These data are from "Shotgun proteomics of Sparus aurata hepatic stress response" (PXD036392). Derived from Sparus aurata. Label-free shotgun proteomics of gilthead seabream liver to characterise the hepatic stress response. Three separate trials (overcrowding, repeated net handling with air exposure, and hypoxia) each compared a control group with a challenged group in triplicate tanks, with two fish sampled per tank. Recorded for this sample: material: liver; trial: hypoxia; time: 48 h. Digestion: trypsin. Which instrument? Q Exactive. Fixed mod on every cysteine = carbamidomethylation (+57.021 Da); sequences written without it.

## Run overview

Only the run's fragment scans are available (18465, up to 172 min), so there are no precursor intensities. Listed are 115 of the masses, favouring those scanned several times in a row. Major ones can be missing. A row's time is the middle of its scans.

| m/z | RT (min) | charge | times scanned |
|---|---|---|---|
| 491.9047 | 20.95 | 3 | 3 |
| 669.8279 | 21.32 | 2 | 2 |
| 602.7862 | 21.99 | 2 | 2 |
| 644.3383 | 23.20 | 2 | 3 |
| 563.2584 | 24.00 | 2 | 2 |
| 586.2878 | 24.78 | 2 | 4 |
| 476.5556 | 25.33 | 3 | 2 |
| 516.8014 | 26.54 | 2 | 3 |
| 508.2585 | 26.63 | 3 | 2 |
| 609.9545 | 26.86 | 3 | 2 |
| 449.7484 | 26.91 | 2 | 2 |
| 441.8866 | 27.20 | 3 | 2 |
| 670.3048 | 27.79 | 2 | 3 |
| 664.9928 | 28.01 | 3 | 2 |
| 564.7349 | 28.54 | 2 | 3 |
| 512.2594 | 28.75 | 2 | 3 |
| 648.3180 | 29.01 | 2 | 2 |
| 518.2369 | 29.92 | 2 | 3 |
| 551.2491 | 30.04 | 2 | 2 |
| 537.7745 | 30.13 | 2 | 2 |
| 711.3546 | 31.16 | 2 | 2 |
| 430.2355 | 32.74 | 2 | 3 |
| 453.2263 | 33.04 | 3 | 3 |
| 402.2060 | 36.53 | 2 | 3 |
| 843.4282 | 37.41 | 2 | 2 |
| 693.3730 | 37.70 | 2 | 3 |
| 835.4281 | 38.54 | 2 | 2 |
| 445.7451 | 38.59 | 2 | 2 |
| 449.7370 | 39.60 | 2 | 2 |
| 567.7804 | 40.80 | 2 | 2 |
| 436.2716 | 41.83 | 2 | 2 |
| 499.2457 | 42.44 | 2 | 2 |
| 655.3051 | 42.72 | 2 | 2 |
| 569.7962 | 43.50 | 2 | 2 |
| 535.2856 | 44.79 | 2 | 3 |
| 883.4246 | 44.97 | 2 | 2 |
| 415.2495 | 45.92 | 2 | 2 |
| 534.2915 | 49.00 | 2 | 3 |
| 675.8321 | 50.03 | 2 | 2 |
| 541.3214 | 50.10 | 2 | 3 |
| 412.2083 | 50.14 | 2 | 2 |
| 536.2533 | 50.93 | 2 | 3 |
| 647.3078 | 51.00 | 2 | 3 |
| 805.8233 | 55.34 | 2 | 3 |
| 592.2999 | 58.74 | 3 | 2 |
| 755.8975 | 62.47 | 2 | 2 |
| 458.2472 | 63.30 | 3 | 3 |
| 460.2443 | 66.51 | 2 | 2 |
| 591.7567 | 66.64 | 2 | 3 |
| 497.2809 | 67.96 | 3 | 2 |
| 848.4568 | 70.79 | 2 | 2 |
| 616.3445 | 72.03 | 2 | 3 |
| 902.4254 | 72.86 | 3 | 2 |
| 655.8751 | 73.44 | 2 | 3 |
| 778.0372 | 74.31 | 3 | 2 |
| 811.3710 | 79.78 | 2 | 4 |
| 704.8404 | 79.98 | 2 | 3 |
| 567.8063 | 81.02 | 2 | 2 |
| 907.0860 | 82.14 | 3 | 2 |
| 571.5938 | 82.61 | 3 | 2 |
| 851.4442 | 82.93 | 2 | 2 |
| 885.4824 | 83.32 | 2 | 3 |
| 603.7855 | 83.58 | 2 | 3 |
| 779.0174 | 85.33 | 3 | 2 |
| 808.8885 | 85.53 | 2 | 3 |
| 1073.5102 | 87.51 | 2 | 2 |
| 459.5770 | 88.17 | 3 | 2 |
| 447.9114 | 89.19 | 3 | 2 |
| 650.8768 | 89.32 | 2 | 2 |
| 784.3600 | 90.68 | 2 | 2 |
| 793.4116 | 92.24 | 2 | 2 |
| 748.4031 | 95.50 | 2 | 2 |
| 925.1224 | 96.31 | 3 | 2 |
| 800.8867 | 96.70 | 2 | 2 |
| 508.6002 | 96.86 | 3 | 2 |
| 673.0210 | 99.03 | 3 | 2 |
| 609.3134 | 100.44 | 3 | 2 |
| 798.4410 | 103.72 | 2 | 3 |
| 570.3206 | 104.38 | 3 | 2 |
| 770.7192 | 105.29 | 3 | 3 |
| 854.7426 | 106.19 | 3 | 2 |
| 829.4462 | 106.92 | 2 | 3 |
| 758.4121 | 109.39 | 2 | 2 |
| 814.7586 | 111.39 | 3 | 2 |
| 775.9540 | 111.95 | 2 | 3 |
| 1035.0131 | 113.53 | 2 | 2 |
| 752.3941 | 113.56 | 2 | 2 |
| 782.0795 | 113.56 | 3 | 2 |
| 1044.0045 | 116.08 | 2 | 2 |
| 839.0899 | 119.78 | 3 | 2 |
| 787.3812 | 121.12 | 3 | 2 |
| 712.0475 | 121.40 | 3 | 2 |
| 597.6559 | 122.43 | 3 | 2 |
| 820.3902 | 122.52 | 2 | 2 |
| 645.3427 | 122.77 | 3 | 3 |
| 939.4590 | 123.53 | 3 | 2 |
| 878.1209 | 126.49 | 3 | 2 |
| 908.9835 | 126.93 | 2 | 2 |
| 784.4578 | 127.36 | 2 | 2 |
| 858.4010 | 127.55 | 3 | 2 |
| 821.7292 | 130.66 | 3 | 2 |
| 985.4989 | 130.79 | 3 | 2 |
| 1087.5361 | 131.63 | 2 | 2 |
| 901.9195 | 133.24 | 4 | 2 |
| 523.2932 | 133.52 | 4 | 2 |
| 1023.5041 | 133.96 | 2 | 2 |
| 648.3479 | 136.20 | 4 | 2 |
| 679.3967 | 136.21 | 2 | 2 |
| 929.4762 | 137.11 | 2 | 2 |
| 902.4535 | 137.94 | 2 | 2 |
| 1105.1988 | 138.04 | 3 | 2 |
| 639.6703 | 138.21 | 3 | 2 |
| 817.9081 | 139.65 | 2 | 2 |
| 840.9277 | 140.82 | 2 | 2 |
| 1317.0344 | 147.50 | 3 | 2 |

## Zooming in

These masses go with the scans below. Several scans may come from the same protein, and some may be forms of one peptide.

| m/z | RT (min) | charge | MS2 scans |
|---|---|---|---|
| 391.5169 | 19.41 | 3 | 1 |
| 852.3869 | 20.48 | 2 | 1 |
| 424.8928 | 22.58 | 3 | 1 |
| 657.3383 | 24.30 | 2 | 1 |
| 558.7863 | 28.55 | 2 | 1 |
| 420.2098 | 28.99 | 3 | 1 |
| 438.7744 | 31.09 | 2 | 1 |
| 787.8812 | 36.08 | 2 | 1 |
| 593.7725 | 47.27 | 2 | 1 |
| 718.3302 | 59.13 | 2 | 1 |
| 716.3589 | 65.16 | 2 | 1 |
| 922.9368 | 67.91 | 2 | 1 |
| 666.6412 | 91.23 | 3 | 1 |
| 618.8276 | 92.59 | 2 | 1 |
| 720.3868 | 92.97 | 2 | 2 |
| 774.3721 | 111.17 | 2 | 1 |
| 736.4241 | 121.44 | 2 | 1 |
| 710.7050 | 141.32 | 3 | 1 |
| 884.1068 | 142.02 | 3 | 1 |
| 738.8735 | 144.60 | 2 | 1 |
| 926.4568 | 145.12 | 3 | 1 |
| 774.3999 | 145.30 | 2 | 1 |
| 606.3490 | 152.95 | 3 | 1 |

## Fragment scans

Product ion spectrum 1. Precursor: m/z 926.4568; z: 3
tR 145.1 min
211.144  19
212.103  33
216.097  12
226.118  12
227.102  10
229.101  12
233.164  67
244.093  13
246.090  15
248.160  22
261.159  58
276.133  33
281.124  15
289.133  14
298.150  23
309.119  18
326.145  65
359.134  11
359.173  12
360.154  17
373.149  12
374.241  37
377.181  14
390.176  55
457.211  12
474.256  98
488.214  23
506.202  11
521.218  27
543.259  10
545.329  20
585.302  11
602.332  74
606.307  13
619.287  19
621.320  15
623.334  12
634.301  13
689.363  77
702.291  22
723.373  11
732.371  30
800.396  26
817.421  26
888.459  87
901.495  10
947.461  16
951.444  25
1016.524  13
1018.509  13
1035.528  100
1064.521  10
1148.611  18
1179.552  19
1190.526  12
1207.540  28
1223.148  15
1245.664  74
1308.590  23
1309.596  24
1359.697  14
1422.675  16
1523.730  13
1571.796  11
Rank 1: FIIDGWSQMEPNNPLFAQSPMLNK - 99%
Fragment assignments:
internal PL 211.144
internal PN 212.103
internal SQ 216.097
internal EP 227.102
internal PM 229.101
a(2) 233.164
b(2) 261.159
internal PNN 326.145
internal DGW 359.134
internal MLN 359.173
b(3) 374.241
y(5)-NH3 585.302
y(5) 602.332
y(11)++ 623.334
y(6) 689.363
b(6) 732.371
y(7)-NH3 800.396
y(7) 817.421
y(8) 888.459
b(8) 947.461
y(9)-NH3 1018.509
y(9) 1035.528
y(10) 1148.611
b(10)-NH3 1190.526
b(10) 1207.540
y(11) 1245.664
y(12) 1359.697
Likely co-fragmented peptide: FQNMIPFDQMTIEDLNDTFPETK, charge 3, m/z 925.43; its peaks: y(2) 248.160, b(2) 276.133, b(3) 390.176, y(4) 474.256, b(4) 521.218, y(5) 621.320, b(5) 634.301, y(8) 951.444, y(9) 1064.521, y(10) 1179.552, y(11) 1308.590

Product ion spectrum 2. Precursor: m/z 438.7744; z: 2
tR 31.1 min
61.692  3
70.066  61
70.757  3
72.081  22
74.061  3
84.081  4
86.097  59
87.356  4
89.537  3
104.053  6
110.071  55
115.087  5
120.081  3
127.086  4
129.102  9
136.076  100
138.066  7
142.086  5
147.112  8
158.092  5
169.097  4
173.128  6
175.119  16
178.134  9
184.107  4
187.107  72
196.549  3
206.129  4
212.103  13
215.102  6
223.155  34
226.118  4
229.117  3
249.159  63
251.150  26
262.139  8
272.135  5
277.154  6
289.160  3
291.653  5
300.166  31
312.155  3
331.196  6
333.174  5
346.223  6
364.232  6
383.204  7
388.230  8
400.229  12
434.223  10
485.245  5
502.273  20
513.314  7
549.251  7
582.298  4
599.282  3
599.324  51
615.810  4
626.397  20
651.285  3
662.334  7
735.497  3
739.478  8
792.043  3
Rank 1: HLLLPQR - 99%
Fragment assignments:
imm P 70.066
imm L/I 86.097
imm H 110.071
y(1)-NH3 158.092
y(1) 175.119
a(2) 223.155
b(2) 251.150
b(3)-H2O 346.223
b(3) 364.232
y(3)-NH3 383.204
y(3) 400.229
y(4) 513.314
y(5) 626.397
y(6) 739.478

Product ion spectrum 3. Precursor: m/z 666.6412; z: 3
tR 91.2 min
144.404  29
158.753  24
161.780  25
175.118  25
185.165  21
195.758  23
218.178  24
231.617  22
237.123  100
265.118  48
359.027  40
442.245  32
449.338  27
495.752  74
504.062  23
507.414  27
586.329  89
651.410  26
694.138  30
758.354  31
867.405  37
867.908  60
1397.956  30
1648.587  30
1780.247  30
Rank 1: TYFAHWSDLGPDSPQVR with a sodium ion in place of a proton (+21.982 Da); the site is not settled - 40%
Fragment assignments:
y(1) 175.118
a(2) 237.123
b(2) 265.118
y(9)++ 495.752
y(5) 586.329
y(13)++ 758.354
y(15)++ 867.405
y(15)++ isotope 867.908

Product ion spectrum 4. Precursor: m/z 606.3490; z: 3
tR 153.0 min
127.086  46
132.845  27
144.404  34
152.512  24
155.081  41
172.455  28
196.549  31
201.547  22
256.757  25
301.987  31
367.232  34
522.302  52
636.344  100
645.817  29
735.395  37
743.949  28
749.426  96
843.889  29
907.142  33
Rank 1: GPLVFLEQALINYALR - 90%
Fragment assignments:
a(2) 127.086
b(2) 155.081
b(4) 367.232
y(4) 522.302
y(5) 636.344
y(6) 749.426

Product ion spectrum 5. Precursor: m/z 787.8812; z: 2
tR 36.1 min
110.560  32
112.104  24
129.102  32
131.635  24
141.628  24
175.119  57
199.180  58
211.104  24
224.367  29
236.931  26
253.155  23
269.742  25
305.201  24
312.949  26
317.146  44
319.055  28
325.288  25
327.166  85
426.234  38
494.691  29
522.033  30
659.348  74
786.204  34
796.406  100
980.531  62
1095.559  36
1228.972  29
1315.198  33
Rank 1: TNTYDAIHGQAIDR - 90%
Fragment assignments:
y(1) 175.119
b(3) 317.146
y(6) 659.348
y(7) 796.406
y(9) 980.531
y(10) 1095.559

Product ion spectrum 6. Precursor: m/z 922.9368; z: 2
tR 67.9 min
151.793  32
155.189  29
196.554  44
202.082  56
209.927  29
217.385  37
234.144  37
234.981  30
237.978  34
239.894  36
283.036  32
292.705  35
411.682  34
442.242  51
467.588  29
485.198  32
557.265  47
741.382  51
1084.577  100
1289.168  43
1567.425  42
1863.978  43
Rank 1: ISNSDEDPFVAIHADSK - 90%
Fragment assignments:
y(2) 234.144
y(5) 557.265
y(7) 741.382
y(10) 1084.577

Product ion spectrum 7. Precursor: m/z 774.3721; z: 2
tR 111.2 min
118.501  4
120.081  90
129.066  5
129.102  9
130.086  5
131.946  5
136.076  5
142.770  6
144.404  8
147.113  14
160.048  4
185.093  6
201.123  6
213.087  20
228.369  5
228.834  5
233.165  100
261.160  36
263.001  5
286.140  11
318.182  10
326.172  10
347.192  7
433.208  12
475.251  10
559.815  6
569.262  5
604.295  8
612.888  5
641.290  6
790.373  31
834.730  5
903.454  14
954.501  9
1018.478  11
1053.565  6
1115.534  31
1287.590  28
Rank 1: FLGDPDIWEQAEK - 99%
Fragment assignments:
imm F 120.081
y(1)-H2O 129.102
y(1)-NH3 130.086
y(1) 147.113
internal DP-CO 185.093
internal DP 213.087
a(2) 233.165
b(2) 261.160
internal LGD 286.140
b(3) 318.182
internal PDI 326.172
y(3) 347.192
b(4) 433.208
y(4) 475.251
y(5) 604.295
internal PDIWE 641.290
y(6) 790.373
y(7) 903.454
y(8) 1018.478
y(9) 1115.534
y(11) 1287.590

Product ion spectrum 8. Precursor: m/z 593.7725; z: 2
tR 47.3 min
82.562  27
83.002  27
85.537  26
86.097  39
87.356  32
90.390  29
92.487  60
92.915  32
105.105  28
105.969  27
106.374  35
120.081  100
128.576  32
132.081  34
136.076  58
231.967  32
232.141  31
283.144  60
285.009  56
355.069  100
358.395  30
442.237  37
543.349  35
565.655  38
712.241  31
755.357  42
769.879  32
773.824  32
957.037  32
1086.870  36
Rank 1: QDPNWWQGR - 40%
Fragment assignments:
y(2) 232.141

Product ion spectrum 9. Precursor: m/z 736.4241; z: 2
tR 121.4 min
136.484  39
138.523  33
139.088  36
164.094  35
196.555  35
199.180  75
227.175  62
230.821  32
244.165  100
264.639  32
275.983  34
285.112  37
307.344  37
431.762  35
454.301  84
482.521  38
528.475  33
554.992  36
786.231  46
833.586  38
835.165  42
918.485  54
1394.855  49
Rank 1: LLEVVDSYVPLPK - 90%
Fragment assignments:
a(2) 199.180
b(2) 227.175
y(2) 244.165
y(4) 454.301
y(8) 918.485

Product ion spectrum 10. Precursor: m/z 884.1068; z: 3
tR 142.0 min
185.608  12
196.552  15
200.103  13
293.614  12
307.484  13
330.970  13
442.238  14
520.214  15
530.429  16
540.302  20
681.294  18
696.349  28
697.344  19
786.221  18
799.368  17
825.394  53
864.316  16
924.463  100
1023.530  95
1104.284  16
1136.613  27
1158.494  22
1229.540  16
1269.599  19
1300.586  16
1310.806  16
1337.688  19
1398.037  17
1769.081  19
Rank 1: AQNNFLQGPNSAANSLVVEMNYLR - 90%
Fragment assignments:
b(2) 200.103
y(5) 696.349
b(7)-NH3 799.368
y(6) 825.394
y(7) 924.463
y(8) 1023.530
y(9) 1136.613
y(11) 1337.688

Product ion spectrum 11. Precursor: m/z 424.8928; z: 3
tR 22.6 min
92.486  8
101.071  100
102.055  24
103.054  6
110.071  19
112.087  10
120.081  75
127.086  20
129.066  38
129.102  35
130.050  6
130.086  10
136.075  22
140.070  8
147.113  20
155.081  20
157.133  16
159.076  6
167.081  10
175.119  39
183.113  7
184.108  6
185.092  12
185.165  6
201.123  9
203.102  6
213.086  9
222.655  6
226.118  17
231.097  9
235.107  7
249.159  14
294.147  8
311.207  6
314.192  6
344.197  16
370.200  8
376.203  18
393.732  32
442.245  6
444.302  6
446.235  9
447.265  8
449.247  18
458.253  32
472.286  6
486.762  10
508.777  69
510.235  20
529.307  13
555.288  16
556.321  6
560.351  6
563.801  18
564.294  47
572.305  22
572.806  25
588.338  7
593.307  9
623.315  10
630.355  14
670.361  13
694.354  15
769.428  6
Rank 1: GAQTEVNELRR - 99%
Fragment assignments:
a(2) 101.071
imm E 102.055
imm R-NH3 112.087
b(2) 129.066
y(1) 175.119
internal TE-CO 203.102
internal TE-H2O 213.086
y(3)++ 222.655
internal TE 231.097
y(2)-NH3 314.192
y(5)++ 344.197
y(6)++ 393.732
y(3) 444.302
y(7)-H2O++ 449.247
y(7)++ 458.253
y(8)++ 508.777
y(4)-NH3 556.321
y(9)-H2O++ 563.801
y(9)-NH3++ 564.294
y(9)++ 572.806
y(5)-NH3 670.361
y(6)-NH3 769.428

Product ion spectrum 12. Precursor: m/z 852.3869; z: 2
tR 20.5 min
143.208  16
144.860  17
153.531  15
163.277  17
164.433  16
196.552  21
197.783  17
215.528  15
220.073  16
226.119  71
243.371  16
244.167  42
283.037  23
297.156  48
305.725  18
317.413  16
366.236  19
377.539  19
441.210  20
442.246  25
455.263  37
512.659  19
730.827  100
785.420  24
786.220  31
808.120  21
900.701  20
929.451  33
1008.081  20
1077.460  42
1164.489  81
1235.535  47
Rank 1: SGVPQASGSSSSGCPNPK - 90%
Fragment assignments:
b(3)-H2O 226.119
y(2) 244.167
internal PQA 297.156
internal PQASG 441.210
y(4) 455.263
y(15)++ 730.827
y(11) 1077.460
y(12) 1164.489
y(13) 1235.535

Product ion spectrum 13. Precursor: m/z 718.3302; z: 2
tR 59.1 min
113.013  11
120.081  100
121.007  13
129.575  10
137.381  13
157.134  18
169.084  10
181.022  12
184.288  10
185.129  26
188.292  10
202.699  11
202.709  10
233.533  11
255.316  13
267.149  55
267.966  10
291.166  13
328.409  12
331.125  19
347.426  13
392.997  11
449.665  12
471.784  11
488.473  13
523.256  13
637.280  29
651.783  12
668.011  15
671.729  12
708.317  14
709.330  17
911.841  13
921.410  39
Rank 1: LASQDPDWMTSGK - 90%
Fragment assignments:
a(2) 157.134
b(2) 185.129
y(3) 291.166
internal SQD 331.125
y(5) 523.256
y(6) 709.330
y(8) 921.410

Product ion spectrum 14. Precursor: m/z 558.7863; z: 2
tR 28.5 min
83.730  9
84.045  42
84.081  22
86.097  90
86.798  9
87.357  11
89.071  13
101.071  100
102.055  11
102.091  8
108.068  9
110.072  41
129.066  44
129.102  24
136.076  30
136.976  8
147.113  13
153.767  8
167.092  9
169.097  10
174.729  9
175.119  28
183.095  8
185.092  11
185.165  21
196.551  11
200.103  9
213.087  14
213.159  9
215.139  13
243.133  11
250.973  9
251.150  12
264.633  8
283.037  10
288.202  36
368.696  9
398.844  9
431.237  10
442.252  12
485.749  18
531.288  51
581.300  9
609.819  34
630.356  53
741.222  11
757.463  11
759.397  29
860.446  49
Relative to scan 11, the neutral mass is about 156.10 Da lighter. The peaks in common include scan 11's b(2) and y(1). Moved by the same mass: that scan's y(3) to 288.202 (y(2) here).
Rank 1: GAQTEVNELR - 99%
Fragment assignments:
imm E-H2O 84.045
imm L/I 86.097
a(2) 101.071
imm E 102.055
b(2) 129.066
y(1) 175.119
internal AQ 200.103
internal EL-CO 215.139
internal EL 243.133
y(2) 288.202
y(8)-H2O++ 485.749
y(4) 531.288
y(5) 630.356
y(6) 759.397
y(7) 860.446

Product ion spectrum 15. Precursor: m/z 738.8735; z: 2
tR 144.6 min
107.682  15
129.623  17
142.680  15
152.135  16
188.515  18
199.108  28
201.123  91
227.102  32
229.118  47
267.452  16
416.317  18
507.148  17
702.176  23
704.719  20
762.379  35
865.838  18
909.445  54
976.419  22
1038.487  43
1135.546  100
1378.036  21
Rank 1: DILPEFMEEVVR - 90%
Fragment assignments:
internal PE-CO 199.108
a(2) 201.123
internal PE 227.102
b(2) 229.118
y(6) 762.379
y(7) 909.445
y(8) 1038.487
y(9) 1135.546

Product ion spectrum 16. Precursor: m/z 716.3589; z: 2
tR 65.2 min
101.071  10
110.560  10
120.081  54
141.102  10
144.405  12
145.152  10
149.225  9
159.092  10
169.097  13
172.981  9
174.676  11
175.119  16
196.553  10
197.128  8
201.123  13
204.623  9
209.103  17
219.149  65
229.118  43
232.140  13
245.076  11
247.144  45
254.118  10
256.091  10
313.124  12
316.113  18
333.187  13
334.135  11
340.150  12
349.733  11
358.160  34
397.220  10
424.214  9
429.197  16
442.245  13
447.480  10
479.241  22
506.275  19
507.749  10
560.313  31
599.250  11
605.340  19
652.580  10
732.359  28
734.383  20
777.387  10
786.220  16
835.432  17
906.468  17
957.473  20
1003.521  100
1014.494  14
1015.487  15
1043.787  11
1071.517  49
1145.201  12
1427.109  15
Rank 1: LDEAPATEVVMTR - 99%
Fragment assignments:
y(1) 175.119
a(2) 201.123
b(2) 229.118
internal DEA 316.113
b(3)-H2O 340.150
b(3) 358.160
b(4) 429.197
y(4) 506.275
y(5) 605.340
y(6) 734.383
y(7) 835.432
y(8) 906.468
y(9) 1003.521

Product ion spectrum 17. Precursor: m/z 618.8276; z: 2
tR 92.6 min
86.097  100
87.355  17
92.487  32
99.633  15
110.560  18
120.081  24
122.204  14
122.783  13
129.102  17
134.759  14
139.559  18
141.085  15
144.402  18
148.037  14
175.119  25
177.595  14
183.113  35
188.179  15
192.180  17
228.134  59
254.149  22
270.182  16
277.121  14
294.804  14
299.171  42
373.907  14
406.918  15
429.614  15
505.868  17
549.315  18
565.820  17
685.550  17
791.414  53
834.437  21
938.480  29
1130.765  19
Rank 1: LNAFGNAFLNR - 99%
Fragment assignments:
imm L/I 86.097
imm F 120.081
y(1) 175.119
b(2) 228.134
b(3) 299.171
y(4) 549.315
y(7) 791.414
y(8) 938.480

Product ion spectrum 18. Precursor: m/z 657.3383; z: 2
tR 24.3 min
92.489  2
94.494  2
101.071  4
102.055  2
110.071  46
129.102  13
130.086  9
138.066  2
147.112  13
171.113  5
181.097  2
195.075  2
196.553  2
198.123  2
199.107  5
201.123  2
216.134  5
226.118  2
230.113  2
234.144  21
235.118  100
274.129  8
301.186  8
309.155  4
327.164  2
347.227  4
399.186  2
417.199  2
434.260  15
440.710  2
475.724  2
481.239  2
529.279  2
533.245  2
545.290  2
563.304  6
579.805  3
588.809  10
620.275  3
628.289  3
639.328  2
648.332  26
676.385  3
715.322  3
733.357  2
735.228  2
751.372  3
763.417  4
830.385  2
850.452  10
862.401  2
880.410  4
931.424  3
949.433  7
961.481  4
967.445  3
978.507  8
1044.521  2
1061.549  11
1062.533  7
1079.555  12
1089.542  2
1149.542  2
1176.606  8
Rank 1: HPTQSSIESLSK - 99%
Fragment assignments:
imm Q 101.071
imm E 102.055
imm H 110.071
y(1)-H2O 129.102
y(1)-NH3 130.086
y(1) 147.112
internal PT-CO 171.113
internal PT-H2O 181.097
internal PT 199.107
internal SI 201.123
y(2)-H2O 216.134
internal TQ 230.113
y(2) 234.144
b(2) 235.118
internal PTQ-H2O 309.155
internal PTQ 327.164
y(3) 347.227
internal SSIE 417.199
y(4) 434.260
b(8)++ 440.710
y(9)-NH3++ 481.239
b(5)-H2O 533.245
y(5)-H2O 545.290
y(5) 563.304
y(11)-H2O++ 579.805
y(11)++ 588.809
b(6)-H2O 620.275
parent-H2O++ 648.332
y(6) 676.385
b(7)-H2O 733.357
b(7) 751.372
y(7) 763.417
y(8) 850.452
b(8)-H2O 862.401
b(8) 880.410
b(9)-H2O 949.433
y(9)-NH3 961.481
b(9) 967.445
y(9) 978.507
y(10)-H2O 1061.549
y(10) 1079.555
b(11)-H2O 1149.542
y(11) 1176.606

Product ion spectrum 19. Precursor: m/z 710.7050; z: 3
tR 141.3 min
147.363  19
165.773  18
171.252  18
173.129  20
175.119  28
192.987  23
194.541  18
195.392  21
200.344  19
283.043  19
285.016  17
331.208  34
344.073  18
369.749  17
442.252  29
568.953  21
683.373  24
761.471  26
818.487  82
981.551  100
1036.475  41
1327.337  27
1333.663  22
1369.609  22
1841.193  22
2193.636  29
Rank 1: SFKPDFGAEGIYGGFLLGVR - 90%
Fragment assignments:
y(1) 175.119
y(3) 331.208
y(7) 761.471
y(8) 818.487
y(9) 981.551
b(10) 1036.475

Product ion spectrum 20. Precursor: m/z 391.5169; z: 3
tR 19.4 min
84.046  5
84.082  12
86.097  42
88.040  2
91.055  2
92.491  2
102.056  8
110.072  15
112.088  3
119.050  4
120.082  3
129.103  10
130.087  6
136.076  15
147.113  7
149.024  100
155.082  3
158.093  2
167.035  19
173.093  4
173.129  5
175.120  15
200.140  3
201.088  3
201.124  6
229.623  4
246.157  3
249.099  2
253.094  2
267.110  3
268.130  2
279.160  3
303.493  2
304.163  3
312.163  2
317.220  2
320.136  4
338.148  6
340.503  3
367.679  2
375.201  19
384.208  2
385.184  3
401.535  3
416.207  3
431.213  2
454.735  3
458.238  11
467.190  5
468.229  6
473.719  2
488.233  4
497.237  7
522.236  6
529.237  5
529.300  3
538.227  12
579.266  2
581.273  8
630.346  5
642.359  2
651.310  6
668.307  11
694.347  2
Rank 1: AEHEALM[Oxidation]AER - 99%
Fragment assignments:
imm E-H2O 84.046
imm L/I 86.097
imm E 102.056
imm H 110.072
imm R-NH3 112.088
y(1)-NH3 158.093
a(2) 173.093
y(1) 175.120
b(2) 201.088
y(2) 304.163
b(3)-H2O 320.136
b(3) 338.148
y(3) 375.201
y(4)-CH4SO 458.238
b(4) 467.190
y(4) 522.236
b(5) 538.227
y(6)-CH4SO 642.359
b(6) 651.310

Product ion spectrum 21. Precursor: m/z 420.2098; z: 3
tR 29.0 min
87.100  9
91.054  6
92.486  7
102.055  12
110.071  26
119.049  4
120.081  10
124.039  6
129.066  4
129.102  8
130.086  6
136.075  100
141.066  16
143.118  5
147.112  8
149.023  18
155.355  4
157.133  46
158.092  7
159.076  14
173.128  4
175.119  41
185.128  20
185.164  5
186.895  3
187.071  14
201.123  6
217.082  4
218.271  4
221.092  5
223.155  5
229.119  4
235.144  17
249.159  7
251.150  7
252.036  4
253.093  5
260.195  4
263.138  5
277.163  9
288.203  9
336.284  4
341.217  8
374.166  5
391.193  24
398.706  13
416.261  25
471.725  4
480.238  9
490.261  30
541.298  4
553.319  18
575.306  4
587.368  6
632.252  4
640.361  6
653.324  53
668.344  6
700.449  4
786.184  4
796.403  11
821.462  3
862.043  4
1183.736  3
Rank 1: GEIYGADHGIAR - 98%
Fragment assignments:
imm E 102.055
imm H 110.071
imm Y 136.075
y(1)-NH3 158.092
a(2) 159.076
y(1) 175.119
b(2) 187.071
y(5)++ 277.163
y(8)++ 398.706
y(4) 416.261
y(9)-NH3++ 471.725
y(9)++ 480.238
y(5) 553.319
y(6) 668.344
y(8) 796.403

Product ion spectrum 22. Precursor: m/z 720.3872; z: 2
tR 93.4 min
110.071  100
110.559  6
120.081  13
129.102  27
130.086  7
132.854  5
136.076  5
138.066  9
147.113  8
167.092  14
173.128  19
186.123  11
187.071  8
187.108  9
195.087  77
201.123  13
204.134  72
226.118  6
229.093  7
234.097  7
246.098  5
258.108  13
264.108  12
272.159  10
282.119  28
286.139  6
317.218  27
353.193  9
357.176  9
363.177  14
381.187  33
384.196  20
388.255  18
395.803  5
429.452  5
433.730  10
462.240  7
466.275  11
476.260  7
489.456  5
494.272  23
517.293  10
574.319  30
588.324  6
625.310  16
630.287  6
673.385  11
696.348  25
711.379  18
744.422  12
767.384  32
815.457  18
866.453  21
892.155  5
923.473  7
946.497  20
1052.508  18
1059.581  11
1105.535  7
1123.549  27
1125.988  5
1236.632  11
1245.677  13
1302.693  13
Rank 1: HGSVIMAAVGEAIGK - 99%
Fragment assignments:
imm H 110.071
y(1)-H2O 129.102
y(1)-NH3 130.086
y(1) 147.113
a(2) 167.092
y(2)-H2O 186.123
internal GE 187.071
y(2)-NH3 187.108
b(2) 195.087
y(2) 204.134
internal GEA 258.108
b(3)-H2O 264.108
b(3) 282.119
internal VGE 286.139
y(3) 317.218
a(4) 353.193
internal AVGE 357.176
b(4)-H2O 363.177
b(4) 381.187
b(8)++ 384.196
y(4) 388.255
b(9)++ 433.730
b(10)++ 462.240
a(5) 466.275
b(5)-H2O 476.260
b(5) 494.272
y(5) 517.293
y(6) 574.319
b(6) 625.310
y(7) 673.385
b(7) 696.348
parent-H2O++ 711.379
y(8) 744.422
b(8) 767.384
y(9) 815.457
b(9) 866.453
b(10) 923.473
y(10) 946.497
b(11) 1052.508
y(11) 1059.581
b(12)-H2O 1105.535
b(12) 1123.549
b(13) 1236.632
y(13) 1245.677
y(14) 1302.693

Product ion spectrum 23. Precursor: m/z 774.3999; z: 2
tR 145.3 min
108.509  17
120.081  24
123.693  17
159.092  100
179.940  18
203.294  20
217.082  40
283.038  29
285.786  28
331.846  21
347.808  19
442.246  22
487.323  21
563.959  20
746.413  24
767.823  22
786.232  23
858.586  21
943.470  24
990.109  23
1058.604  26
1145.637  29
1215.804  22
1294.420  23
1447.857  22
Rank 1: SEWSSLLEELVQK - 90%
Fragment assignments:
imm W 159.092
b(2) 217.082
y(4) 487.323
y(9) 1058.604
y(10) 1145.637

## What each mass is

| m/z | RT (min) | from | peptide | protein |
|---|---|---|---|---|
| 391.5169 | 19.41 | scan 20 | AEHEALM[Oxidation]AER | TARS1 |
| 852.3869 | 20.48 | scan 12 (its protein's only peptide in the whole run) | SGVPQASGSSSSGCPNPK | GSK3A (rests on one peptide) |
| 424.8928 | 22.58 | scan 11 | GAQTEVNELRR | Keratin 18a, tandem duplicate 1 (A0A671U6B7) (or a close relative) |
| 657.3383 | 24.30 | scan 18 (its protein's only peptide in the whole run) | HPTQSSIESLSK | CERS2 (rests on one peptide) |
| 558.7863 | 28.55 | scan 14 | GAQTEVNELR | Keratin 18a, tandem duplicate 1 (A0A671U6B7) (or a close relative) |
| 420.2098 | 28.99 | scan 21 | GEIYGADHGIAR | RETSAT |
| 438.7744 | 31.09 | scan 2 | HLLLPQR | allantoinase (A0A671VRV0) |
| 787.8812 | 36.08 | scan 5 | TNTYDAIHGQAIDR | CRAT |
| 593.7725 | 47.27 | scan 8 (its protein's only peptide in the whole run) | QDPNWWQGR (only a guess) | MPP1, if the peptide is right (rests on one peptide) |
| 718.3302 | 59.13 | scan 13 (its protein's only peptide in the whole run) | LASQDPDWMTSGK | ARMT1 (rests on one peptide) |
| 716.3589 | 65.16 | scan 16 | LDEAPATEVVMTR | pdha1a |
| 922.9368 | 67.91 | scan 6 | ISNSDEDPFVAIHADSK | Alpha-amylase (A0A671YDE8) |
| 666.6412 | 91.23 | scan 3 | TYFAHWSDLGPDSPQVR with a sodium ion in place of a proton (+21.982 Da) (unlocalised) (only a guess) | Alpha-2 globin (Q19LH2), if the peptide is right |
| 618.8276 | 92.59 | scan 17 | LNAFGNAFLNR | EHD1 |
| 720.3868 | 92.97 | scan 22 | HGSVIMAAVGEAIGK | Alpha-2 globin (Q19LH2) |
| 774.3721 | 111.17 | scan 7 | FLGDPDIWEQAEK | TARS1 |
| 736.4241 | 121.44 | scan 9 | LLEVVDSYVPLPK | TUFM |
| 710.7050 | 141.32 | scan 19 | SFKPDFGAEGIYGGFLLGVR | COPB2 |
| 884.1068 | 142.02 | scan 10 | AQNNFLQGPNSAANSLVVEMNYLR | C-type lectin domain family 4 member M-like (A0A671U6R0) |
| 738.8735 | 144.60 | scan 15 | DILPEFMEEVVR | aldh9a1b |
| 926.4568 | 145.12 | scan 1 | FIIDGWSQMEPNNPLFAQSPMLNK | HADH |
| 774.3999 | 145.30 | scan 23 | SEWSSLLEELVQK | PFKL |
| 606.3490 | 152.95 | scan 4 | GPLVFLEQALINYALR | SARS1 |

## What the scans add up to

- Scans 7 and 20: 2 peptides of threonine--tRNA ligase (TARS1, A0A671XGP8). These scans cover residues 64-73 and 504-516 of its 722 residues.
- Scans 11 and 14: 2 peptides of Keratin 18a, tandem duplicate 1 (LOC115585319, A0A671U6B7). These scans cover residues 292-302 of its 427 residues.